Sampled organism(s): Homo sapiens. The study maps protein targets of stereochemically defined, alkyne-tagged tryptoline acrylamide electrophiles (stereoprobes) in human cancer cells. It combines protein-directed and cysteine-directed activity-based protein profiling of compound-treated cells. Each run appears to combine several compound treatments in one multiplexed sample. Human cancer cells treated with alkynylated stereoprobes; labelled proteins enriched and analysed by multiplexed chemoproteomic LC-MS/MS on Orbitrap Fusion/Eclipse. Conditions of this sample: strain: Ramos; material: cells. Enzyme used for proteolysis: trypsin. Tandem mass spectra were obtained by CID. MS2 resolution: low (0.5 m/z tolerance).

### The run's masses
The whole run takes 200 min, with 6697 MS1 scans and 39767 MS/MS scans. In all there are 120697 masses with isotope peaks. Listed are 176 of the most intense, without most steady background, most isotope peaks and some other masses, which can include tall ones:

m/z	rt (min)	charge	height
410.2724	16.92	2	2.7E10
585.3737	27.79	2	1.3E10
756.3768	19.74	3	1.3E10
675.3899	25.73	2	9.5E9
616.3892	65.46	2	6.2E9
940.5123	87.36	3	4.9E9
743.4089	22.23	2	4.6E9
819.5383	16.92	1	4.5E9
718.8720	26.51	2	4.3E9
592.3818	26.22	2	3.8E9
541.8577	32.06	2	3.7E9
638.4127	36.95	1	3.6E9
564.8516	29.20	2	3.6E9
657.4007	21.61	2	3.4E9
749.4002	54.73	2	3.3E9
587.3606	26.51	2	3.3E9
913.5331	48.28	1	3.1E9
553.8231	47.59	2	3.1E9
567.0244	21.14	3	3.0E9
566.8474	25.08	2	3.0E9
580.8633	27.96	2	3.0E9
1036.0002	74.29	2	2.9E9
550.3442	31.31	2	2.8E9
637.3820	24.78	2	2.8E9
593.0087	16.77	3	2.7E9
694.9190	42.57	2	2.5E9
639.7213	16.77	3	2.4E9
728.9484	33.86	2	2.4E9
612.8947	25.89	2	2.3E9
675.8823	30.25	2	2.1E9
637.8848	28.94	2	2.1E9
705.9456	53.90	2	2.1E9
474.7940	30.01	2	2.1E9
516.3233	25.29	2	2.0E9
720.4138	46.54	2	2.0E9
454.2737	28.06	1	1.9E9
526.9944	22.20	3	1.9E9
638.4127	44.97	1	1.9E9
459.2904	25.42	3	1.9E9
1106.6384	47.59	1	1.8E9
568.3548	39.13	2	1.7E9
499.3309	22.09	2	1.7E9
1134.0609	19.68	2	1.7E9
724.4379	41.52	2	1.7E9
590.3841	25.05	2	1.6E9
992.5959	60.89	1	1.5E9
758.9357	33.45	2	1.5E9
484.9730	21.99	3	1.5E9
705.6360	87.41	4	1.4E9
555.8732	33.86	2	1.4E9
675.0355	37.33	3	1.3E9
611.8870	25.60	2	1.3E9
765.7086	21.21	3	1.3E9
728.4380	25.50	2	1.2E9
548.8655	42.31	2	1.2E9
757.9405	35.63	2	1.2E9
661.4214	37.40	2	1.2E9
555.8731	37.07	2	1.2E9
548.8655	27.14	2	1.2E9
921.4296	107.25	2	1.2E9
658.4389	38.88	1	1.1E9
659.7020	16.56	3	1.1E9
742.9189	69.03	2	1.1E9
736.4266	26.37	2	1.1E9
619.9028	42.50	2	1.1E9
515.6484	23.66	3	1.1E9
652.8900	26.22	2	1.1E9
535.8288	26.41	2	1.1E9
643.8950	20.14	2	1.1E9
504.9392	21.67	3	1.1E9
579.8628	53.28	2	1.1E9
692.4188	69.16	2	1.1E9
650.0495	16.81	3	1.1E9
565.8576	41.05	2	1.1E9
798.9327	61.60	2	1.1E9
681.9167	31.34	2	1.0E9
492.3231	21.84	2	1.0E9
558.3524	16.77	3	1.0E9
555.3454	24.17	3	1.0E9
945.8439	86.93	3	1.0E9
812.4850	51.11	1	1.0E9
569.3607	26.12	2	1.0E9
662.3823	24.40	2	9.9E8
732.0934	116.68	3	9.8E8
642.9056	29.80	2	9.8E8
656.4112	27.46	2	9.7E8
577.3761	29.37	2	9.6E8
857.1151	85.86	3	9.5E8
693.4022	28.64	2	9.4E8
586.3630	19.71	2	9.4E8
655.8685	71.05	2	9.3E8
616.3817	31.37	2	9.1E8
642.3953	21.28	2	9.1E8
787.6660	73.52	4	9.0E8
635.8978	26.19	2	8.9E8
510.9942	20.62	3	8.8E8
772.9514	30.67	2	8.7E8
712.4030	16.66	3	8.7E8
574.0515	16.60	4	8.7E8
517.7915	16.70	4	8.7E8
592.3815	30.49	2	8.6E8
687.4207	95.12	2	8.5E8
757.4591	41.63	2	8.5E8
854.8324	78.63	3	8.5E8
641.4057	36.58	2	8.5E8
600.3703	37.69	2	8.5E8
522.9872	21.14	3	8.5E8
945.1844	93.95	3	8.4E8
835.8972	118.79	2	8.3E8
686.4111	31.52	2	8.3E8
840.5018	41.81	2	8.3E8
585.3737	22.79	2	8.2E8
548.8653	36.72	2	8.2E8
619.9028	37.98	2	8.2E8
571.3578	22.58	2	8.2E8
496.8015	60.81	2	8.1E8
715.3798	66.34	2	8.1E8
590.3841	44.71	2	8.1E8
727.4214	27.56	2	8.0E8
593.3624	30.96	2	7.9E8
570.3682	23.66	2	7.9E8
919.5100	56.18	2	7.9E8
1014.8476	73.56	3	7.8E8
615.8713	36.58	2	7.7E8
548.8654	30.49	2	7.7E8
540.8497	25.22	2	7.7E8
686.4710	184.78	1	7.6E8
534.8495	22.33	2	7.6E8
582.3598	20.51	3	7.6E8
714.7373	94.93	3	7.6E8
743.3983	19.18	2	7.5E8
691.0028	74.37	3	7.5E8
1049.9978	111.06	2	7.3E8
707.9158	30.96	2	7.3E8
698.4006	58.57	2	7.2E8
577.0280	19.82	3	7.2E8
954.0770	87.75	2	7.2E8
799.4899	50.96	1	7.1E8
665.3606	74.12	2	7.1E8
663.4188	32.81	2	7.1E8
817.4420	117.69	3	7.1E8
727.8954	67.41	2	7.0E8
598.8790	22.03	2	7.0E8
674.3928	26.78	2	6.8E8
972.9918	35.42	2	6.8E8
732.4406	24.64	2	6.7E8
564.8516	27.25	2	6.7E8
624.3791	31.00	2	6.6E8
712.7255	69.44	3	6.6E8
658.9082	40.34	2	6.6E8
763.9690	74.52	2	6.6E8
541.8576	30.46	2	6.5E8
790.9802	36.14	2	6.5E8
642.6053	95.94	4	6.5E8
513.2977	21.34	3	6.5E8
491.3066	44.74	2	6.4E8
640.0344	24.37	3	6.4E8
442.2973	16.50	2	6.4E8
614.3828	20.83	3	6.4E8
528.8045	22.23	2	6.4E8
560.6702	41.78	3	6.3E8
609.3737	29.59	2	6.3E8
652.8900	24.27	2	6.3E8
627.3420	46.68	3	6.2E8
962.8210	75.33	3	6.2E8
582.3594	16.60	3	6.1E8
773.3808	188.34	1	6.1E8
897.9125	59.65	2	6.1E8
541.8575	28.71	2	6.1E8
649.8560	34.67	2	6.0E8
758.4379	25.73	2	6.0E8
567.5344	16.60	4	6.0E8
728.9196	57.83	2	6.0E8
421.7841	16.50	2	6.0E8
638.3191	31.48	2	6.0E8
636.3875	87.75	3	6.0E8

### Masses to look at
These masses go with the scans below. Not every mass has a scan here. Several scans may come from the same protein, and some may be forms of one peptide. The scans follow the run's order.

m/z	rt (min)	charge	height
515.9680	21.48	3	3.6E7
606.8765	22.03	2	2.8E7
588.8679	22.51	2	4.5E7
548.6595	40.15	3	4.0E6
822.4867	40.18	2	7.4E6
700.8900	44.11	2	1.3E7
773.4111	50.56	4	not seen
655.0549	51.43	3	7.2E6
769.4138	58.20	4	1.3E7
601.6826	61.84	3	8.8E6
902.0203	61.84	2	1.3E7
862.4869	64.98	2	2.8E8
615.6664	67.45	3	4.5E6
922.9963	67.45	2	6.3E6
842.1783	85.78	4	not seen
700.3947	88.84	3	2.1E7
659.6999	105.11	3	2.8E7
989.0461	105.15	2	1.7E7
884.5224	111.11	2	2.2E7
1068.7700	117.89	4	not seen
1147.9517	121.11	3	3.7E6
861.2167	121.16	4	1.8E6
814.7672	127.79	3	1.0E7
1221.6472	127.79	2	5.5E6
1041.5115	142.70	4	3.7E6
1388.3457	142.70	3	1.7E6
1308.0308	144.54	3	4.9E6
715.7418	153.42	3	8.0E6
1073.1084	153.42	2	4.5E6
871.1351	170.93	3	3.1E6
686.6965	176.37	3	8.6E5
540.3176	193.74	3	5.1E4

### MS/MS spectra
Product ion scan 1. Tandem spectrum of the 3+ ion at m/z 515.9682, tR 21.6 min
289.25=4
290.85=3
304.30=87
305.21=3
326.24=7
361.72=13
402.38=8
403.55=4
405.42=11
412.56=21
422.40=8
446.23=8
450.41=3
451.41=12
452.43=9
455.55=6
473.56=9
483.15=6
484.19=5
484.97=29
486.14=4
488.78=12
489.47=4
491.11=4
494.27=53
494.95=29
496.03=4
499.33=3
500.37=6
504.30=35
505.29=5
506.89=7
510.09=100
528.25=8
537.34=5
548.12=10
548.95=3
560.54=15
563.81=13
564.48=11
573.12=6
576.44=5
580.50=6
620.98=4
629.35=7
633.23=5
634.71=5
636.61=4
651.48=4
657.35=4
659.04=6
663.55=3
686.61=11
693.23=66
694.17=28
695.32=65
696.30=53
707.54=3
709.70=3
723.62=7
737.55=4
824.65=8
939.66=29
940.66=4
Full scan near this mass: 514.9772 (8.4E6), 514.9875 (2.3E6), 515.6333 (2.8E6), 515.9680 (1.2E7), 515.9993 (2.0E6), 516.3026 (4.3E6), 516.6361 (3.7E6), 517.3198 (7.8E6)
Potential peptides:
* (+304.21)-FGVESDK(+304.21)R (confidence 0.95)
From: Pericentriolar material 1 protein (PCM1, Q15154)
Ions assigned:
- y2++, 304.30
- y3++, 361.72
- y4++, 405.42
- b5++, 412.56
- parent-H2O+++, 510.09
- y7++, 548.12
- b7++, 686.61
- b4, 737.55
- b5, 824.65
- b6, 939.66
- b6 isotope, 940.66

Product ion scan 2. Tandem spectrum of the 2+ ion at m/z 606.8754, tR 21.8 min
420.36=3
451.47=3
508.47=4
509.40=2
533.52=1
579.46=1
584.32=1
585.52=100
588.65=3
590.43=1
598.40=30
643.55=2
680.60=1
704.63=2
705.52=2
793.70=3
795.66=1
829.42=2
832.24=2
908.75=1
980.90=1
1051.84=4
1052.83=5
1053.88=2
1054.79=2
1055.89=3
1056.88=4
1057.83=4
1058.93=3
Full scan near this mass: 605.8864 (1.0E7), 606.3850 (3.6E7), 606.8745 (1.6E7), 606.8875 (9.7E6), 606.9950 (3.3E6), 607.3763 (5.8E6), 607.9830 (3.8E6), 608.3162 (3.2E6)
Potential peptides: none found

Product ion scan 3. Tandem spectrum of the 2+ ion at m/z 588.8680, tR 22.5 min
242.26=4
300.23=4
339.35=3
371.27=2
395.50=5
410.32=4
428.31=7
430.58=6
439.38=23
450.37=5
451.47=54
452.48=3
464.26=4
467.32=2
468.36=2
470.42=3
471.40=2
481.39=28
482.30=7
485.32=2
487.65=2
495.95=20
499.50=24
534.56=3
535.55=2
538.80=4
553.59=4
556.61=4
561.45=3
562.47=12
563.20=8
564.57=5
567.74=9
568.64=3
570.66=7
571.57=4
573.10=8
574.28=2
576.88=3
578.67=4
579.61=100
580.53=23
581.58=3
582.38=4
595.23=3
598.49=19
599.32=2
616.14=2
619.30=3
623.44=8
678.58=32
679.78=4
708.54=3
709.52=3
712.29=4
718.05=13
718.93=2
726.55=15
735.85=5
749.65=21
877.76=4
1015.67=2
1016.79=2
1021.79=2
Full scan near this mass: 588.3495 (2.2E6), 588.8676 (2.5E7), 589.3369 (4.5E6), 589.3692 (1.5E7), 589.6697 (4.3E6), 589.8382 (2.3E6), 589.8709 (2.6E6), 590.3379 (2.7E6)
Potential peptides:
* SVIQAVQK(+304.21) (confidence 0.90)
* SVLQAVQK(+304.21) (confidence 0.10)
From: Reticulon-3 (RTN3, O95197) (or a close relative)
Ions assigned, taking the likeliest candidate:
- b3, 300.23
- b4-H2O, 410.32
- b4, 428.31
- y5++, 439.38
- y1, 451.47
- y1 isotope, 452.48
- b5-H2O, 481.39
- y6++, 495.95
- b5, 499.50
- y2-H2O, 561.45
- y2-NH3, 562.47
- y2, 579.61
- y2 isotope, 580.53
- b6, 598.49
- b6 isotope, 599.32
- y3, 678.58
- y3 isotope, 679.78
- b7-H2O, 708.54
- b7-NH3, 709.52
- b7, 726.55
- y4, 749.65
- y5, 877.76

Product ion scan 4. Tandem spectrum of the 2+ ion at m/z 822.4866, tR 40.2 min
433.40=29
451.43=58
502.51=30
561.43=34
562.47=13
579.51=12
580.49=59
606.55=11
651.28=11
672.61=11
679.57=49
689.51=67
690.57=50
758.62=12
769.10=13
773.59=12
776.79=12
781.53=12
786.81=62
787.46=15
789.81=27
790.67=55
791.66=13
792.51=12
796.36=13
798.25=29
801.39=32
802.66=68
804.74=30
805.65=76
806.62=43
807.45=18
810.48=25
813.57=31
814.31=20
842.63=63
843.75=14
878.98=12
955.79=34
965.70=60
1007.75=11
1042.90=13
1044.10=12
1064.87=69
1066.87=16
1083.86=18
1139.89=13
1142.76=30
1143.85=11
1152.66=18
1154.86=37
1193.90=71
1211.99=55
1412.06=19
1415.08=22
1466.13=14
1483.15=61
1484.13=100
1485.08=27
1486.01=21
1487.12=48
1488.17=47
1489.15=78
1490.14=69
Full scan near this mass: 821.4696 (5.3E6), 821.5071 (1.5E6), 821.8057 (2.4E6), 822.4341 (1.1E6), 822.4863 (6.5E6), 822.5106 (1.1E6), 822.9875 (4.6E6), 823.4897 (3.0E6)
Potential peptides:
* (+304.21)-QGAQLYVEK(+304.21) (confidence 0.99)
From: Ubiquitin carboxyl-terminal hydrolase 24 (USP24, Q9UPU5)
Ions assigned:
- b1, 433.40
- y1, 451.43
- b3, 561.43
- y2, 580.49
- y8++, 606.55
- b4-NH3, 672.61
- y3, 679.57
- b4, 689.51
- b5, 802.66
- parent-H2O++, 813.57
- y4, 842.63
- y4 isotope, 843.75
- y5, 955.79
- b6, 965.70
- b7, 1064.87
- y6, 1083.86
- y7, 1154.86
- b8, 1193.90
- y8, 1211.99

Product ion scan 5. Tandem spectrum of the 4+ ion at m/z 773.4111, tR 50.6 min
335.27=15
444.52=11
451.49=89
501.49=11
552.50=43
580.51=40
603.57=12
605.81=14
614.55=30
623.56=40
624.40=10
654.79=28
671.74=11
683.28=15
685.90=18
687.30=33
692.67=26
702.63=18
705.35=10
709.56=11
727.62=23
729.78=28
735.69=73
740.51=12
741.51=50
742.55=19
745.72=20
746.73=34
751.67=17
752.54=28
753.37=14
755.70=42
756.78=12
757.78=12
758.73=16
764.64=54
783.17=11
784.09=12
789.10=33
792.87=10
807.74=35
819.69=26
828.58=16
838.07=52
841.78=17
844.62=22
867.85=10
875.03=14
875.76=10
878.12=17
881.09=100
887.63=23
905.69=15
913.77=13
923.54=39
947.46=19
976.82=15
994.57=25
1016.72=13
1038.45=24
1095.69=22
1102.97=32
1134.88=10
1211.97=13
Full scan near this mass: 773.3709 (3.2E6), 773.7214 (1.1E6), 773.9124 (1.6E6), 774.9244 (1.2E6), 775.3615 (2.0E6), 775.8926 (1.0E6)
Potential peptides:
* (+304.21)-K(+304.21)HDIM(+15.99)IQENGNGLEC(+57.02)FEK(+304.21) (confidence 0.98)
From: Amidophosphoribosyltransferase (PPAT, Q06203)
Ions assigned:
- y4++, 444.52
- y1, 451.49
- y2, 580.51
- y3-H2O or a1, 709.56
- y3, 727.62
- b14+++, 735.69
- b15+++, 789.10
- b16+++, 838.07
- b9++, 867.85
- b17+++, 881.09
- y4, 887.63
- y5, 1016.72
- b13++, 1038.45
- b14++ or b4, 1102.97

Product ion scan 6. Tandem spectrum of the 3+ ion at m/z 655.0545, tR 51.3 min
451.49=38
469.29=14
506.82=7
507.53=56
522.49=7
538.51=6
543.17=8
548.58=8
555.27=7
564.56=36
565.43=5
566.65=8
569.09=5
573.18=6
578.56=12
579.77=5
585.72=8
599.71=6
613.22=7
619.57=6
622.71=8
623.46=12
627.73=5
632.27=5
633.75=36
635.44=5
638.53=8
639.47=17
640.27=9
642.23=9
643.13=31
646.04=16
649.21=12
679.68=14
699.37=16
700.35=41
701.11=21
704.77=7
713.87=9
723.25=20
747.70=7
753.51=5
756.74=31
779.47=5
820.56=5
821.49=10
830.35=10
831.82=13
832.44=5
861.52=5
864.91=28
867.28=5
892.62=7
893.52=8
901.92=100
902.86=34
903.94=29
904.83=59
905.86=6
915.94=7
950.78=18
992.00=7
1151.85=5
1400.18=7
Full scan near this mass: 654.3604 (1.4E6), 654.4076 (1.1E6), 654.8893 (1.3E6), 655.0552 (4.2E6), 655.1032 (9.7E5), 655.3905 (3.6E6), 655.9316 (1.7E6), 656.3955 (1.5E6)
Potential peptides:
* (+304.21)-VRPLQDAAEDLK(+304.21) (confidence 0.95)
From: E3 ubiquitin-protein ligase TRIM11 (TRIM11, Q96F44)
Ions assigned:
- y1, 451.49
- b6++, 507.53
- b7++, 543.17
- y2, 564.56
- y2 isotope, 565.43
- b8++, 578.56
- b3-H2O, 639.47
- b3-H2O isotope, 640.27
- b9++, 643.13
- parent-H2O+++, 649.21
- y3, 679.68
- b10++, 700.35
- b11++, 756.74
- y6, 950.78

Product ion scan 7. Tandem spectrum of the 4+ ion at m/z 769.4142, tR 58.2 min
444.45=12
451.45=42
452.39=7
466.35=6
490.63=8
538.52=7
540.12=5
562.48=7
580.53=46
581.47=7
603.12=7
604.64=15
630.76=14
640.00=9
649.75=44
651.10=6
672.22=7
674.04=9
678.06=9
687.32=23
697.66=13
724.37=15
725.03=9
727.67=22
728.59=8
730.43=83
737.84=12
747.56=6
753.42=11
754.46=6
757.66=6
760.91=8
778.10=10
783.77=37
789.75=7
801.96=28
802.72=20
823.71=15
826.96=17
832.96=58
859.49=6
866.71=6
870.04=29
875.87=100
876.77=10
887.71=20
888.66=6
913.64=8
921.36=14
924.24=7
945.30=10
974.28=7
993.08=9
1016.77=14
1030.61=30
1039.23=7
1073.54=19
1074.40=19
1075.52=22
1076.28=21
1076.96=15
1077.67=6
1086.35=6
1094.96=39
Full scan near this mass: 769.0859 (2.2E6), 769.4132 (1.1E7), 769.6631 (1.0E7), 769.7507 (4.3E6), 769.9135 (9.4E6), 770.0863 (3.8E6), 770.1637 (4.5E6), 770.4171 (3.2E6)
Against scan 5, the neutral mass is about 15.99 Da lighter. The peaks in common include that scan's y1, y2, y3, y4, y4++ and y5. Moved by the same mass, divided by the ion's charge: that scan's b14+++ to 730.43, b15+++ to 783.77, b17+++ to 875.87.
Potential peptides:
* (+304.21)-K(+304.21)HDIMIQENGNGLEC(+57.02)FEK(+304.21) (confidence 0.99)
From: Amidophosphoribosyltransferase (PPAT, Q06203)
Ions assigned:
- y4++, 444.45
- y1, 451.45
- y1 isotope, 452.39
- y2-H2O, 562.48
- y2, 580.53
- y2 isotope, 581.47
- b11+++, 630.76
- b12+++, 649.75
- y8++, 651.10
- b6++, 674.04
- y3, 727.67
- y3 isotope, 728.59
- b14+++, 730.43
- b15+++, 783.77
- b17+++, 875.87
- y4, 887.71
- y4 isotope, 888.66
- b11++, 945.30
- y5, 1016.77
- b14++, 1094.96

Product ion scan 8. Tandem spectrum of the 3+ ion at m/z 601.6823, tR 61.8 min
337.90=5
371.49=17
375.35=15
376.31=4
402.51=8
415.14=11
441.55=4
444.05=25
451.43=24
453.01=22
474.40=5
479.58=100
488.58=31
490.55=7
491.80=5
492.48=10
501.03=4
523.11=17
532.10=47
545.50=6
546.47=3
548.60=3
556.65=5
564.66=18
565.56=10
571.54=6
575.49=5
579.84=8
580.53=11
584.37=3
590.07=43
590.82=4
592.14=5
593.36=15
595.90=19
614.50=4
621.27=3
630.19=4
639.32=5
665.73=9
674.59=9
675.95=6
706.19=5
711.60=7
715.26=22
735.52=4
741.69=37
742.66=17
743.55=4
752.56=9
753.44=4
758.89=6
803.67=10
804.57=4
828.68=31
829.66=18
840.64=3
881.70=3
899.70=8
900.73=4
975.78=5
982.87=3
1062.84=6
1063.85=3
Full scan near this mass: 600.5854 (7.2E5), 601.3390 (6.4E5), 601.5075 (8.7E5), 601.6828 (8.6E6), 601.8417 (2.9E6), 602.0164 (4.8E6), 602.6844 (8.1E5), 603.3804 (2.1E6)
Potential peptides:
* (+304.21)-QGLAETASPVAVSLR (confidence 0.99)
From: Pericentriolar material 1 protein (PCM1, Q15154)
Ions assigned:
- y7++, 371.49
- y3, 375.35
- y3 isotope, 376.31
- b5++, 402.51
- y8++, 415.14
- b6++, 453.01
- y4, 474.40
- b7-H2O++, 479.58
- b7++, 488.58
- b2, 490.55
- y10++, 501.03
- b8-H2O++, 523.11
- b8++, 532.10
- y5, 545.50
- a3, 575.49
- b9++, 580.53
- parent-H2O+++, 595.90
- b10++, 630.19
- b11++, 665.73
- b4, 674.59
- b12++, 715.26
- y7, 741.69
- y7 isotope, 742.66
- b5, 803.67
- b5 isotope, 804.57
- y8, 828.68
- y8 isotope, 829.66
- y9, 899.70
- y9 isotope, 900.73
- b7, 975.78
- b8, 1062.84
- b8 isotope, 1063.85

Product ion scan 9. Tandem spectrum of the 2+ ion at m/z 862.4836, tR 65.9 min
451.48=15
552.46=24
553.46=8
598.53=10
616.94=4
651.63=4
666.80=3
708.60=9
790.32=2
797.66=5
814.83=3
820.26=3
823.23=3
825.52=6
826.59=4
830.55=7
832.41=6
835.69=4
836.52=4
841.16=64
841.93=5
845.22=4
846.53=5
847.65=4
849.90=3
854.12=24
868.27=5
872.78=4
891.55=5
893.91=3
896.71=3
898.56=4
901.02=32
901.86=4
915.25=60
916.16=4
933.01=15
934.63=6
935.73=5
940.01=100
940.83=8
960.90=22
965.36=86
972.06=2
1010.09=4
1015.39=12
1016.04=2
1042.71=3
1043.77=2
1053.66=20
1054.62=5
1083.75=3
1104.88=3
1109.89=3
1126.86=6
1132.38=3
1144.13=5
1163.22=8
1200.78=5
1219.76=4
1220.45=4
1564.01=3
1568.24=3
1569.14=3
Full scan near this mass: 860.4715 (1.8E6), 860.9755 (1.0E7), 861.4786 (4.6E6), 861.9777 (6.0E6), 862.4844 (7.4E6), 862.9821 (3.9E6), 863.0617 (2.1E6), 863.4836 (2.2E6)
Potential peptides: unassigned

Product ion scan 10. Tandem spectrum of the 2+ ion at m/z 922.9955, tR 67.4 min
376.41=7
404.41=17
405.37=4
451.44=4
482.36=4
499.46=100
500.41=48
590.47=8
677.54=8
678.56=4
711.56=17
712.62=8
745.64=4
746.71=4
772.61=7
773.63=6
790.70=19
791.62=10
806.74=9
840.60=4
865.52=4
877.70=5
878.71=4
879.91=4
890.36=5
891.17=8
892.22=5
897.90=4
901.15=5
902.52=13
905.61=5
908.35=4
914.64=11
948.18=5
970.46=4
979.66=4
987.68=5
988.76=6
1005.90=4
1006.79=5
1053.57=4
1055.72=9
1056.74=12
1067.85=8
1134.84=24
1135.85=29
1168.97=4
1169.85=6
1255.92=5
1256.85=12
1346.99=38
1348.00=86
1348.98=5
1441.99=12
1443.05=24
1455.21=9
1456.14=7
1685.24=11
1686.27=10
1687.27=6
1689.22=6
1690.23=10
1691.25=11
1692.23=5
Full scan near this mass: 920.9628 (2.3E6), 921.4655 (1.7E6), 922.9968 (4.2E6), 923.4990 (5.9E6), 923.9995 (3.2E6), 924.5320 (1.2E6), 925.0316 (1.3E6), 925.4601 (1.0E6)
Potential peptides:
* (+304.21)-VWSISQEPDPVQR (confidence 0.99)
From: Tripartite motif-containing protein 14 (TRIM14, Q14142)
Ions assigned:
- a1, 376.41
- b1, 404.41
- b1 isotope, 405.37
- y4-NH3, 482.36
- y4, 499.46
- b2, 590.47
- b3, 677.54
- b3 isotope, 678.56
- y6, 711.56
- y6 isotope, 712.62
- b4-H2O, 772.61
- b4, 790.70
- b4 isotope, 791.62
- y7, 840.60
- b5, 877.70
- b6-H2O, 987.68
- b6-NH3, 988.76
- b6, 1005.90
- y9, 1055.72
- b7, 1134.84
- y11, 1255.92
- b9, 1346.99
- y12, 1441.99

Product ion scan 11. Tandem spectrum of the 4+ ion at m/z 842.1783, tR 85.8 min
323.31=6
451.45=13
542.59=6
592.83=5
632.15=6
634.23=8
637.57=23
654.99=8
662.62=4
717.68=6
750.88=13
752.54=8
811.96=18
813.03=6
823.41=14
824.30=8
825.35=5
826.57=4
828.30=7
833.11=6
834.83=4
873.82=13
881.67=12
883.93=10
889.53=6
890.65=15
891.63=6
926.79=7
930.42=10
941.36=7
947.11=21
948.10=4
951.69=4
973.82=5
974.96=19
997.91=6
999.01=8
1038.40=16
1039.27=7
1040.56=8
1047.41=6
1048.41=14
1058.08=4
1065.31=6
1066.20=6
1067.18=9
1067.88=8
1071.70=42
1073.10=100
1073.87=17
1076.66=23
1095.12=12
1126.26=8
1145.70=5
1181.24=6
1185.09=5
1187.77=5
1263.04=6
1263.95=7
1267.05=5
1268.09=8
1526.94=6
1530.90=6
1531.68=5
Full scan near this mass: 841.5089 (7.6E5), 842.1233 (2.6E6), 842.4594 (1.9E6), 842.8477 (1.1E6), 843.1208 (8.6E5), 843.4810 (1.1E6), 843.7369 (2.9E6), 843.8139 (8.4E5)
Potential peptides: no peptide assigned

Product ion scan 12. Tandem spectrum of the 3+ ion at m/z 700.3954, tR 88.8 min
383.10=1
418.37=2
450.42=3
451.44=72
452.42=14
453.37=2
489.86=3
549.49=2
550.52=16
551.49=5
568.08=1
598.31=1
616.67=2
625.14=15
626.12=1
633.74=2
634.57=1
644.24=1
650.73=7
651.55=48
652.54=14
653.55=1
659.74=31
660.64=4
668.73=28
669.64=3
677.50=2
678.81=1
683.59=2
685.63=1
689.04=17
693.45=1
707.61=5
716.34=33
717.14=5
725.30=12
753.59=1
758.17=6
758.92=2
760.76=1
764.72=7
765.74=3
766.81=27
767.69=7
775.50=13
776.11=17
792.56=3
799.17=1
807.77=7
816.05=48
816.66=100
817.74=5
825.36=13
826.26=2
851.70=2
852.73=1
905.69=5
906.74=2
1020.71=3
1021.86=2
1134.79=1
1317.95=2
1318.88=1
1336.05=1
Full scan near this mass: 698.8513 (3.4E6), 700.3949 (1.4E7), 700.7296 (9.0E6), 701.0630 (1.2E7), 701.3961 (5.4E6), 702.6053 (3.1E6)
Potential peptides:
* (+304.21)-LMQDLDNNSITVK(+304.21) (confidence 0.99)
From: Pericentriolar material 1 protein (PCM1, Q15154)
Ions assigned:
- y1, 451.44
- y1 isotope, 452.42
- b2, 549.49
- y2, 550.52
- y2 isotope, 551.49
- b8++, 625.14
- y3, 651.55
- y3 isotope, 652.54
- b9-H2O++, 659.74
- b9++, 668.73
- b3, 677.50
- b10-H2O++, 716.34
- b10++, 725.30
- y4, 764.72
- y4 isotope, 765.74
- b11++ or b4-NH3, 775.50
- y11++, 776.11
- b4, 792.56
- b12-H2O++, 816.05
- b12++, 825.36
- b5, 905.69
- b5 isotope, 906.74
- b6, 1020.71
- b6 isotope, 1021.86

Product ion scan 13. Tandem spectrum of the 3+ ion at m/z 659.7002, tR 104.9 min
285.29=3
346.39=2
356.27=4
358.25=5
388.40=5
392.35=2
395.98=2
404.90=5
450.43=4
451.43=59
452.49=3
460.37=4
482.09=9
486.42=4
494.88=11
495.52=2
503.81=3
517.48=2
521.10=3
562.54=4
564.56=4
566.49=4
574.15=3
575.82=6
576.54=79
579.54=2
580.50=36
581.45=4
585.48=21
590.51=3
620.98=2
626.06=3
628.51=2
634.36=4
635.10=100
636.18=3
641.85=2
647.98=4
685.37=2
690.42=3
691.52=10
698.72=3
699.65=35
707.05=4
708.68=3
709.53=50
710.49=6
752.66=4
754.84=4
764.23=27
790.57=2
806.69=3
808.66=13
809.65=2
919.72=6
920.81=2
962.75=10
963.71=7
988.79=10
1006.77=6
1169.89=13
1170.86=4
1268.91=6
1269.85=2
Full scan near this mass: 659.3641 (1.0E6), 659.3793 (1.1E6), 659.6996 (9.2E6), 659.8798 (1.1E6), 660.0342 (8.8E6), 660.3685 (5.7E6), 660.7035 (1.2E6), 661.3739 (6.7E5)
Potential peptides:
* (+304.21)-WVSELSYVEEK(+304.21) (confidence 0.99)
From: Pericentriolar material 1 protein (PCM1, Q15154)
Ions assigned:
- y4++, 404.90
- y1, 451.43
- y1 isotope, 452.49
- y5++, 486.42
- b6-H2O++, 494.88
- b7-H2O++, 576.54
- y2, 580.50
- y2 isotope, 581.45
- b7++, 585.48
- b2, 590.51
- b8-H2O++, 626.06
- b8++, 635.10
- y3-H2O, 691.52
- b9++, 699.65
- y3, 709.53
- y3 isotope, 710.49
- b10++, 764.23
- b4, 806.69
- y4, 808.66
- y4 isotope, 809.65
- b5, 919.72
- b5 isotope, 920.81
- b6-H2O, 988.79
- b6, 1006.77
- b7, 1169.89
- b7 isotope, 1170.86
- b8, 1268.91
- b8 isotope, 1269.85

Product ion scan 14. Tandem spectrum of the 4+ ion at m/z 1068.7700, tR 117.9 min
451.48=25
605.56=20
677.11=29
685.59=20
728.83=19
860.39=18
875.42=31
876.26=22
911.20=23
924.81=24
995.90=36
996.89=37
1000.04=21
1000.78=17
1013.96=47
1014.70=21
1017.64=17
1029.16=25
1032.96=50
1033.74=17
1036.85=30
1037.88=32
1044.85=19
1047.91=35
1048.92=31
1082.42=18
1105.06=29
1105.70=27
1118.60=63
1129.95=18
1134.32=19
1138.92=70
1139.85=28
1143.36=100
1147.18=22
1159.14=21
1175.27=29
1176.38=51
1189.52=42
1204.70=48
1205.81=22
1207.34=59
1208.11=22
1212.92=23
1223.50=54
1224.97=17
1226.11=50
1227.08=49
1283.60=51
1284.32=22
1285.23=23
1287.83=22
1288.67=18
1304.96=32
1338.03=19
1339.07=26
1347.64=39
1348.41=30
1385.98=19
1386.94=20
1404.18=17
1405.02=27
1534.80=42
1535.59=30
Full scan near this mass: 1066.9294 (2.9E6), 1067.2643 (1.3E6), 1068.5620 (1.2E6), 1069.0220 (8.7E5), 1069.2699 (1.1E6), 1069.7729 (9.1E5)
Potential peptides:
* (+304.21)-ELFASALSNDLLQN(+0.98)C(+57.02)QVSEEDGRGEPAMESSQIVSR (confidence 0.25)
* (+304.21)-ELFASALSNDLLQNC(+57.02)QVSEEDGRGEPAMESSQ(+0.98)IVSR (confidence 0.05)
From: Pericentriolar material 1 protein (PCM1, Q15154), if the peptide is right
Ions assigned, taking the likeliest candidate:
- y16++, 860.39
- y17++, 924.81
- y19++, 1032.96
- b7 or y9, 1036.85
- y20++, 1082.42
- y11, 1204.70
- y11 isotope, 1205.81
- y22++, 1226.11
- y23++, 1283.60
- y24++, 1347.64
- y25++, 1404.18
- b25++, 1534.80

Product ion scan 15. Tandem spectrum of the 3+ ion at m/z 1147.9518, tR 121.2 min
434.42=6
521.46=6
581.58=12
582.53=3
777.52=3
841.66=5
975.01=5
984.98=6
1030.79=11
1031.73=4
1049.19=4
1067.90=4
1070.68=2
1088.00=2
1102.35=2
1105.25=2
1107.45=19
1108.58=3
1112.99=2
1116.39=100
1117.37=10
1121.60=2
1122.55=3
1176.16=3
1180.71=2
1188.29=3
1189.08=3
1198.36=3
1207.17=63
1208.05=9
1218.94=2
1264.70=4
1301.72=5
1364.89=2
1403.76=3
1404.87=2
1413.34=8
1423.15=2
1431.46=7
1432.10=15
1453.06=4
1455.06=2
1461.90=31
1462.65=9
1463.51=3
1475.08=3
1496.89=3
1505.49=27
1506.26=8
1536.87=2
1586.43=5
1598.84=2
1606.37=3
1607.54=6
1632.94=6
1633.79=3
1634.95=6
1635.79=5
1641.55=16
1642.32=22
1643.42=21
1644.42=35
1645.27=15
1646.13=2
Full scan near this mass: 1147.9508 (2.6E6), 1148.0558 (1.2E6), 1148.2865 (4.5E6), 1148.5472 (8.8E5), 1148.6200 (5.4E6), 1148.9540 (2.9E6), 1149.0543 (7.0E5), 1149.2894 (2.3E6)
Potential peptides:
* (+304.21)-ESPPTVDSTQQPNPLPLRLPEMEPLVPR (confidence 0.90)
From: Pericentriolar material 1 protein (PCM1, Q15154)
Ions assigned:
- b1, 434.42
- b2, 521.46
- y5, 581.58
- y5 isotope, 582.53
- y7, 841.66
- y17++, 984.98
- b7, 1030.79
- b7 isotope, 1031.73
- y19++, 1112.99
- y10, 1180.71
- b19++, 1188.29
- b9, 1218.94
- b23++, 1431.46

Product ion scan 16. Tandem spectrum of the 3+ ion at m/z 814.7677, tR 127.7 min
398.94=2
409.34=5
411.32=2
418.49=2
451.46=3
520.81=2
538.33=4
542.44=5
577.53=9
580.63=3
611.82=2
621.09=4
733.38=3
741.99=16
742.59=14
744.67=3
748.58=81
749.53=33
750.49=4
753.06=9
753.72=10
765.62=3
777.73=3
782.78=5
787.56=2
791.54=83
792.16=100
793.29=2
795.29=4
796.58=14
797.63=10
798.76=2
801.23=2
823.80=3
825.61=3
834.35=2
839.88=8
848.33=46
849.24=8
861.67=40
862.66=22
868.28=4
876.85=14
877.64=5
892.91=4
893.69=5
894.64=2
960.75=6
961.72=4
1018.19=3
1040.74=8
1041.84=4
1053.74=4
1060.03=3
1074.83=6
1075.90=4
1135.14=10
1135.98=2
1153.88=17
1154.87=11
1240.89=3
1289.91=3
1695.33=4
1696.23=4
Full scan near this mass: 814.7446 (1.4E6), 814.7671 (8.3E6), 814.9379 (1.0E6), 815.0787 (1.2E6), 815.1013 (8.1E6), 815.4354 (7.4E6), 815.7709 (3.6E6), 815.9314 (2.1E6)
Potential peptides:
* (+304.21)-LASSDDFISQNVIPLEAYR (confidence 0.99)
From: Zinc finger protein 644 (ZNF644, Q9H582)
Ions assigned:
- y3, 409.34
- b1, 418.49
- b8++, 577.53
- b9++, 621.09
- b11++, 741.99
- y6, 748.58
- y6 isotope, 749.53
- b12-H2O++, 782.78
- b12++, 791.54
- b13++, 848.33
- y7, 861.67
- y7 isotope, 862.66
- b6, 893.69
- b6 isotope, 894.64
- y8, 960.75
- y8 isotope, 961.72
- b7, 1040.74
- b7 isotope, 1041.84
- y9, 1074.83
- y9 isotope, 1075.90
- b8, 1153.88
- b8 isotope, 1154.87
- b9, 1240.89
- y11, 1289.91

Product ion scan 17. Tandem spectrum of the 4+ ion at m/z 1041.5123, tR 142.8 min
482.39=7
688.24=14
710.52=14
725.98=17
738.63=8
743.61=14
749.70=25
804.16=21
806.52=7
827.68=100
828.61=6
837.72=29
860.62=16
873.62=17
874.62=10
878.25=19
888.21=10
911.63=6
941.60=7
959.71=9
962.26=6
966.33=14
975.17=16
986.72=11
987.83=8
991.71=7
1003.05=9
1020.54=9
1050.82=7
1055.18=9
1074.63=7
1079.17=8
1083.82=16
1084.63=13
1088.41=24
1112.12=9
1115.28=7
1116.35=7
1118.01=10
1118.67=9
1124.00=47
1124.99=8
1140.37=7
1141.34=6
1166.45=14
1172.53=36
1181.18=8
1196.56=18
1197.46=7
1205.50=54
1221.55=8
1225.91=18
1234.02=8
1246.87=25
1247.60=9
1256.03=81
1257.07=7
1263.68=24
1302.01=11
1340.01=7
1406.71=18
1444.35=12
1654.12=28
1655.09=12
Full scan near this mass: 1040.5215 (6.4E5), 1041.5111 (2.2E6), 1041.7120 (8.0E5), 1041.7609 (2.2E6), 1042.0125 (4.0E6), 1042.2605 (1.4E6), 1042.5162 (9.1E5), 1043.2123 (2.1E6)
Potential peptides:
* (+304.21)-HGIGLSTSSDSEMITQLLAYTPPQEQDDTPDWVAR (confidence 0.90)
From: Amidophosphoribosyltransferase (PPAT, Q06203)
Ions assigned:
- b12++, 738.63
- y6, 743.61
- b13++, 804.16
- y14++, 827.68
- b14++, 860.62
- y15++, 878.25
- y8-H2O, 941.60
- y16++ or y8, 959.71
- b16++, 975.17
- y9, 1074.63
- b18-H2O++, 1079.17
- b18++, 1088.41
- b19++, 1124.00
- y20++, 1172.53
- b20++, 1205.50
- b21-H2O++, 1246.87
- b21++, 1256.03

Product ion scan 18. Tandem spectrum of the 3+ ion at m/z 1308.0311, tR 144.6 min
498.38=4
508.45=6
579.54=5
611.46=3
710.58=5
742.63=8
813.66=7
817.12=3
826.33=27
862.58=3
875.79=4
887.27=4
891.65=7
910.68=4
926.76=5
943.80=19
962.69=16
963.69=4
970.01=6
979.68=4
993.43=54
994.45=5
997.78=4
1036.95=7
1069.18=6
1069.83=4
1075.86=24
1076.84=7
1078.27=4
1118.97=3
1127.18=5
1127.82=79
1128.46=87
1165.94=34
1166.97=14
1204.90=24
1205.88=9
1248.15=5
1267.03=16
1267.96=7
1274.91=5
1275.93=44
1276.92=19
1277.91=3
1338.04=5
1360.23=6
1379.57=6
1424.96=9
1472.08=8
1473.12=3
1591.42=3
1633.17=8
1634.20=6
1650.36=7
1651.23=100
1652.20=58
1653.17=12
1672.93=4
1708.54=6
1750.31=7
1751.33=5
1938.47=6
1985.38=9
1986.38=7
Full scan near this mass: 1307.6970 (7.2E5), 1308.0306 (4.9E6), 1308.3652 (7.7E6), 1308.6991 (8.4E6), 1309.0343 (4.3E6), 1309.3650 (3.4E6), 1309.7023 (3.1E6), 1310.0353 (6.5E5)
Potential peptides:
* (+304.21)-C(+57.02)GQQLAIEAPVDADLVSTVPESATPAALAYAGK(+304.21) (confidence 0.99)
From: Amidophosphoribosyltransferase (PPAT, Q06203)
Ions assigned:
- y2, 508.45
- y3, 579.54
- y4, 742.63
- y5, 813.66
- y14++, 826.33
- y15++, 875.79
- b5, 891.65
- y6, 926.76
- b15++, 943.80
- b6, 962.69
- b6 isotope, 963.69
- y17++, 970.01
- b16++, 993.43
- y7, 997.78
- b17++, 1036.95
- b7 or y19++, 1075.86
- b18-H2O++, 1078.27
- b19-H2O++, 1127.82
- y9, 1165.94
- y9 isotope, 1166.97
- b8, 1204.90
- b8 isotope, 1205.88
- y10, 1267.03
- y10 isotope, 1267.96
- b9 or y23++, 1275.93
- y11, 1338.04
- y25++, 1360.23
- b24++, 1379.57
- y12, 1424.96
- b11, 1472.08
- b11 isotope, 1473.12
- y14-H2O, 1633.17
- y14, 1651.23
- y14 isotope, 1652.20
- y15, 1750.31
- y15 isotope, 1751.33
- y17, 1938.47
- b16, 1985.38
- b16 isotope, 1986.38

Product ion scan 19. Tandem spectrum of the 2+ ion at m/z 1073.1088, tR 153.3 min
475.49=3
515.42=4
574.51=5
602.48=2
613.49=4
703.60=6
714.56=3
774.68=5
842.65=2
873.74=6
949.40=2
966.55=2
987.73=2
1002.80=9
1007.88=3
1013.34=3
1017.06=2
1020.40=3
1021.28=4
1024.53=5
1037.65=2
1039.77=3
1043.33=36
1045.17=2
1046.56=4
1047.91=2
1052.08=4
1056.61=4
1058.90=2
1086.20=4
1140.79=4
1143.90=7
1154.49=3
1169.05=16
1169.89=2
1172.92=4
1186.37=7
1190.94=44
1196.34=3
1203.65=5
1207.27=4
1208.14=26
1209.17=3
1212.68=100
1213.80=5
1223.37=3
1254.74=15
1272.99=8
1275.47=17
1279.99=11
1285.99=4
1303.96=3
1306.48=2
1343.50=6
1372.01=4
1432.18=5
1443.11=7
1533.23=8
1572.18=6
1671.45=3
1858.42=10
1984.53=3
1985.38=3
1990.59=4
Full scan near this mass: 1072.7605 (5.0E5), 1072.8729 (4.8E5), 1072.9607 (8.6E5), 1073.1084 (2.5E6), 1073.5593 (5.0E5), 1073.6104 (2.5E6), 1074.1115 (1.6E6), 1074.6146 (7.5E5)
Potential peptides:
* (+304.21)-GLVEAVESTLQTPLDIR (confidence 0.99)
From: Tripartite motif-containing protein 14 (TRIM14, Q14142)
Ions assigned:
- b2, 475.49
- b3, 574.51
- y5, 613.49
- b4, 703.60
- y6, 714.56
- b5, 774.68
- y7, 842.65
- b6, 873.74
- b7, 1002.80
- y9-NH3, 1039.77
- y10, 1143.90
- b9-H2O, 1172.92
- b9, 1190.94
- y11-H2O, 1254.74
- y11, 1272.99
- b10-H2O, 1285.99
- b10, 1303.96
- y12, 1372.01
- b11, 1432.18
- y13, 1443.11
- b12, 1533.23
- y14, 1572.18
- b15, 1858.42

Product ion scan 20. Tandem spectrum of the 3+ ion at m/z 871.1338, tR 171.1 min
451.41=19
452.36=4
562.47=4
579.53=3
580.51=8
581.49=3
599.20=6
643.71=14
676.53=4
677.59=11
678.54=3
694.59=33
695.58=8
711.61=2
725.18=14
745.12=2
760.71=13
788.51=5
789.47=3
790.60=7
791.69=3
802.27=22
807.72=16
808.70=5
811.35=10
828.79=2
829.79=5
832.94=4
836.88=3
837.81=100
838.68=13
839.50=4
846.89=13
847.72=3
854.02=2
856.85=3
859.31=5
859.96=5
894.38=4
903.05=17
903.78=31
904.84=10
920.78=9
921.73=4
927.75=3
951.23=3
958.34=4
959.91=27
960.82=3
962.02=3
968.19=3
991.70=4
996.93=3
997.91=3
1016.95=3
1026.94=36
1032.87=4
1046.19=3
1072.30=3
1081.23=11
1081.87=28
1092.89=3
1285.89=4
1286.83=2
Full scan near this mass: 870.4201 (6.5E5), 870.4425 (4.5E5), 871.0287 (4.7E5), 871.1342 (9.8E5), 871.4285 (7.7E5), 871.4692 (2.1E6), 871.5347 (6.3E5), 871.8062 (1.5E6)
Potential peptides:
* (+304.21)-TISAQDT(+79.97)LAYATALLNEK(+304.21) (confidence 0.40)
* (+304.21)-TIS(+79.97)AQDTLAYATALLNEK(+304.21) (confidence 0.40)
* (+304.21)-T(+79.97)ISAQDTLAYATALLNEK(+304.21) (confidence 0.10)
From: Ubiquitin carboxyl-terminal hydrolase 24 (USP24, Q9UPU5)
Ions assigned, taking the likeliest candidate:
- y1, 451.41
- y1 isotope, 452.36
- y2-H2O, 562.47
- y2, 580.51
- y2 isotope, 581.49
- b9++, 643.71
- b4, 677.59
- b4 isotope, 678.54
- y3, 694.59
- y3 isotope, 695.58
- b11-H3PO4++, 711.61
- b10++, 725.18
- b11++, 760.71
- y4-NH3, 790.60
- y4-NH3 isotope, 791.69
- b12-H2O++, 802.27
- y4, 807.72
- y4 isotope, 808.70
- b12++, 811.35
- b13-H2O++ or y12-H2O++, 837.81
- y12++ or b13++, 846.89
- b14++, 903.05
- y5, 920.78
- y5 isotope, 921.73
- b15++, 959.91
- y6, 991.70
- b17++, 1081.23
- y7, 1092.89
- b9, 1285.89
- b9 isotope, 1286.83

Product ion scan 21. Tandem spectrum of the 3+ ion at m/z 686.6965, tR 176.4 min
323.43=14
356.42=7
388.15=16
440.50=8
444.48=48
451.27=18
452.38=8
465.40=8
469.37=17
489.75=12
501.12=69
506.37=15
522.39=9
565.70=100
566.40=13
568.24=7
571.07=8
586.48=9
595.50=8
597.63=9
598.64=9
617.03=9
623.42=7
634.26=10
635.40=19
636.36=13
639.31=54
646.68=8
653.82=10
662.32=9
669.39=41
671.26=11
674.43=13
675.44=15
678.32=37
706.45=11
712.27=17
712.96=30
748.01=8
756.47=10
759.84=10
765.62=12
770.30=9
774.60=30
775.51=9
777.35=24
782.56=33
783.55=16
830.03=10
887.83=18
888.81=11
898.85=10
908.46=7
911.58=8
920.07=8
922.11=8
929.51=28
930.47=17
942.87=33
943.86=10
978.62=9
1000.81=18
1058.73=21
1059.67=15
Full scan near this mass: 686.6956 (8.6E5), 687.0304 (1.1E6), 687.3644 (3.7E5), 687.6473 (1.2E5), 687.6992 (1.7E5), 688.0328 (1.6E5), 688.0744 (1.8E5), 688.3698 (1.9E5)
Potential peptides:
* (+304.21)-NILELIEFFEDDTR (confidence 0.99)
From: MAP kinase-interacting serine/threonine-protein kinase 1 (MKNK1, Q9BUB5)
Ions assigned:
- b5++, 444.48
- y7++, 465.40
- b6++, 501.12
- y4, 506.37
- b7++, 565.70
- y9++, 586.48
- y5, 635.40
- b8++, 639.31
- b4, 774.60
- b4 isotope, 775.51
- b10++, 777.35
- y6, 782.56
- y6 isotope, 783.55
- b5, 887.83
- b5 isotope, 888.81
- y7, 929.51
- y7 isotope, 930.47
- b13++, 942.87
- b6, 1000.81
- y8, 1058.73
- y8 isotope, 1059.67

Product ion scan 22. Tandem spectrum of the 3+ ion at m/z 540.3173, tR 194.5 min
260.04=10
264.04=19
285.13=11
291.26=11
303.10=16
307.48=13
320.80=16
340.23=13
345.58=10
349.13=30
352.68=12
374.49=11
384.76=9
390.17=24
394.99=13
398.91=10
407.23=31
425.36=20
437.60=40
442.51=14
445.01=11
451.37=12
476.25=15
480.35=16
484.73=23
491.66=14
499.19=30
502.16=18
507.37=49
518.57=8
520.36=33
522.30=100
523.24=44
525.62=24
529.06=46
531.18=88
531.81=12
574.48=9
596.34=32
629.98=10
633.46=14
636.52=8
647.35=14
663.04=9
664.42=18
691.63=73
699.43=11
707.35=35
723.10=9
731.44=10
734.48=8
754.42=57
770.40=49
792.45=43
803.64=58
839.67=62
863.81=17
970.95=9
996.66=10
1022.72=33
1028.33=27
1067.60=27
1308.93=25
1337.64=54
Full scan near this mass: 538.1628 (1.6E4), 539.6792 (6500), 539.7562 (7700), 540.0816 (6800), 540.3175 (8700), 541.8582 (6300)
Potential peptides: no peptide assigned

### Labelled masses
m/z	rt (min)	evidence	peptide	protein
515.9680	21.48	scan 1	(+304.21)-FGVESDK(+304.21)R	PCM1
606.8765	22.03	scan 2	not assigned	-
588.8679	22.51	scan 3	SVIQAVQK(+304.21)	RTN3 (or a close relative)
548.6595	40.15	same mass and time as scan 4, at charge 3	(+304.21)-QGAQLYVEK(+304.21)	USP24
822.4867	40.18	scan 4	(+304.21)-QGAQLYVEK(+304.21)	USP24
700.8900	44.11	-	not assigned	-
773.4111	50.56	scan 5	(+304.21)-K(+304.21)HDIM(+15.99)IQENGNGLEC(+57.02)FEK(+304.21)	PPAT
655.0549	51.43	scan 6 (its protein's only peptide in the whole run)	(+304.21)-VRPLQDAAEDLK(+304.21)	TRIM11 (rests on one peptide)
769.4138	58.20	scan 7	(+304.21)-K(+304.21)HDIMIQENGNGLEC(+57.02)FEK(+304.21)	PPAT
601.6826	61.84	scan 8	(+304.21)-QGLAETASPVAVSLR	PCM1
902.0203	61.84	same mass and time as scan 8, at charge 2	(+304.21)-QGLAETASPVAVSLR	PCM1
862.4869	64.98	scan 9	not assigned	-
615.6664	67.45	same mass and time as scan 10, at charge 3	(+304.21)-VWSISQEPDPVQR	TRIM14
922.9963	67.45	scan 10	(+304.21)-VWSISQEPDPVQR	TRIM14
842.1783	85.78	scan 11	not assigned	-
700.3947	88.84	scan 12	(+304.21)-LMQDLDNNSITVK(+304.21)	PCM1
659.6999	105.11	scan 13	(+304.21)-WVSELSYVEEK(+304.21)	PCM1
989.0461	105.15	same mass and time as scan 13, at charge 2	(+304.21)-WVSELSYVEEK(+304.21)	PCM1
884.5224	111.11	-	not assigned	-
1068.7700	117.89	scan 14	(+304.21)-ELFASALSNDLLQN(+0.98)C(+57.02)QVSEEDGRGEPAMESSQIVSR (only a guess)	PCM1, if the peptide is right
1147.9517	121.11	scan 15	(+304.21)-ESPPTVDSTQQPNPLPLRLPEMEPLVPR	PCM1
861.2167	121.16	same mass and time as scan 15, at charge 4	(+304.21)-ESPPTVDSTQQPNPLPLRLPEMEPLVPR	PCM1
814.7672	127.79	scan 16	(+304.21)-LASSDDFISQNVIPLEAYR	ZNF644
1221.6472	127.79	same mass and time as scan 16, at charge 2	(+304.21)-LASSDDFISQNVIPLEAYR	ZNF644
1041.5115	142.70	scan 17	(+304.21)-HGIGLSTSSDSEMITQLLAYTPPQEQDDTPDWVAR	PPAT
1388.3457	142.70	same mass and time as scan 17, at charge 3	(+304.21)-HGIGLSTSSDSEMITQLLAYTPPQEQDDTPDWVAR	PPAT
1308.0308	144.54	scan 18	(+304.21)-C(+57.02)GQQLAIEAPVDADLVSTVPESATPAALAYAGK(+304.21)	PPAT
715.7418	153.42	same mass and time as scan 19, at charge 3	(+304.21)-GLVEAVESTLQTPLDIR	TRIM14
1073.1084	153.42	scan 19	(+304.21)-GLVEAVESTLQTPLDIR	TRIM14
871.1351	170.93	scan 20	(+304.21)-TISAQDT(+79.97)LAYATALLNEK(+304.21) (site uncertain)	USP24
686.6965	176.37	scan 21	(+304.21)-NILELIEFFEDDTR	MKNK1
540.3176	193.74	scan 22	not assigned	-

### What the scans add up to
- Scans 1, 8, 12, 13 and 15: 5 peptides of Pericentriolar material 1 protein (PCM1, Q15154). These scans cover residues 52-59, 854-868, 986-996, 1689-1701 and 1890-1917 of its 2024 residues. Scan 14 may belong here too.
- Scans 4 and 20: 2 peptides of Ubiquitin carboxyl-terminal hydrolase 24 (USP24, Q9UPU5). These scans cover residues 809-817 and 2559-2576 of its 2620 residues.
- Scans 5, 7, 17 and 18: 3 peptides of Amidophosphoribosyltransferase (PPAT, Q06203). These scans cover residues 138-172, 306-338 and 482-499 of its 517 residues.
- Scans 10 and 19: 2 peptides of Tripartite motif-containing protein 14 (TRIM14, Q14142). These scans cover residues 165-177 and 214-230 of its 442 residues.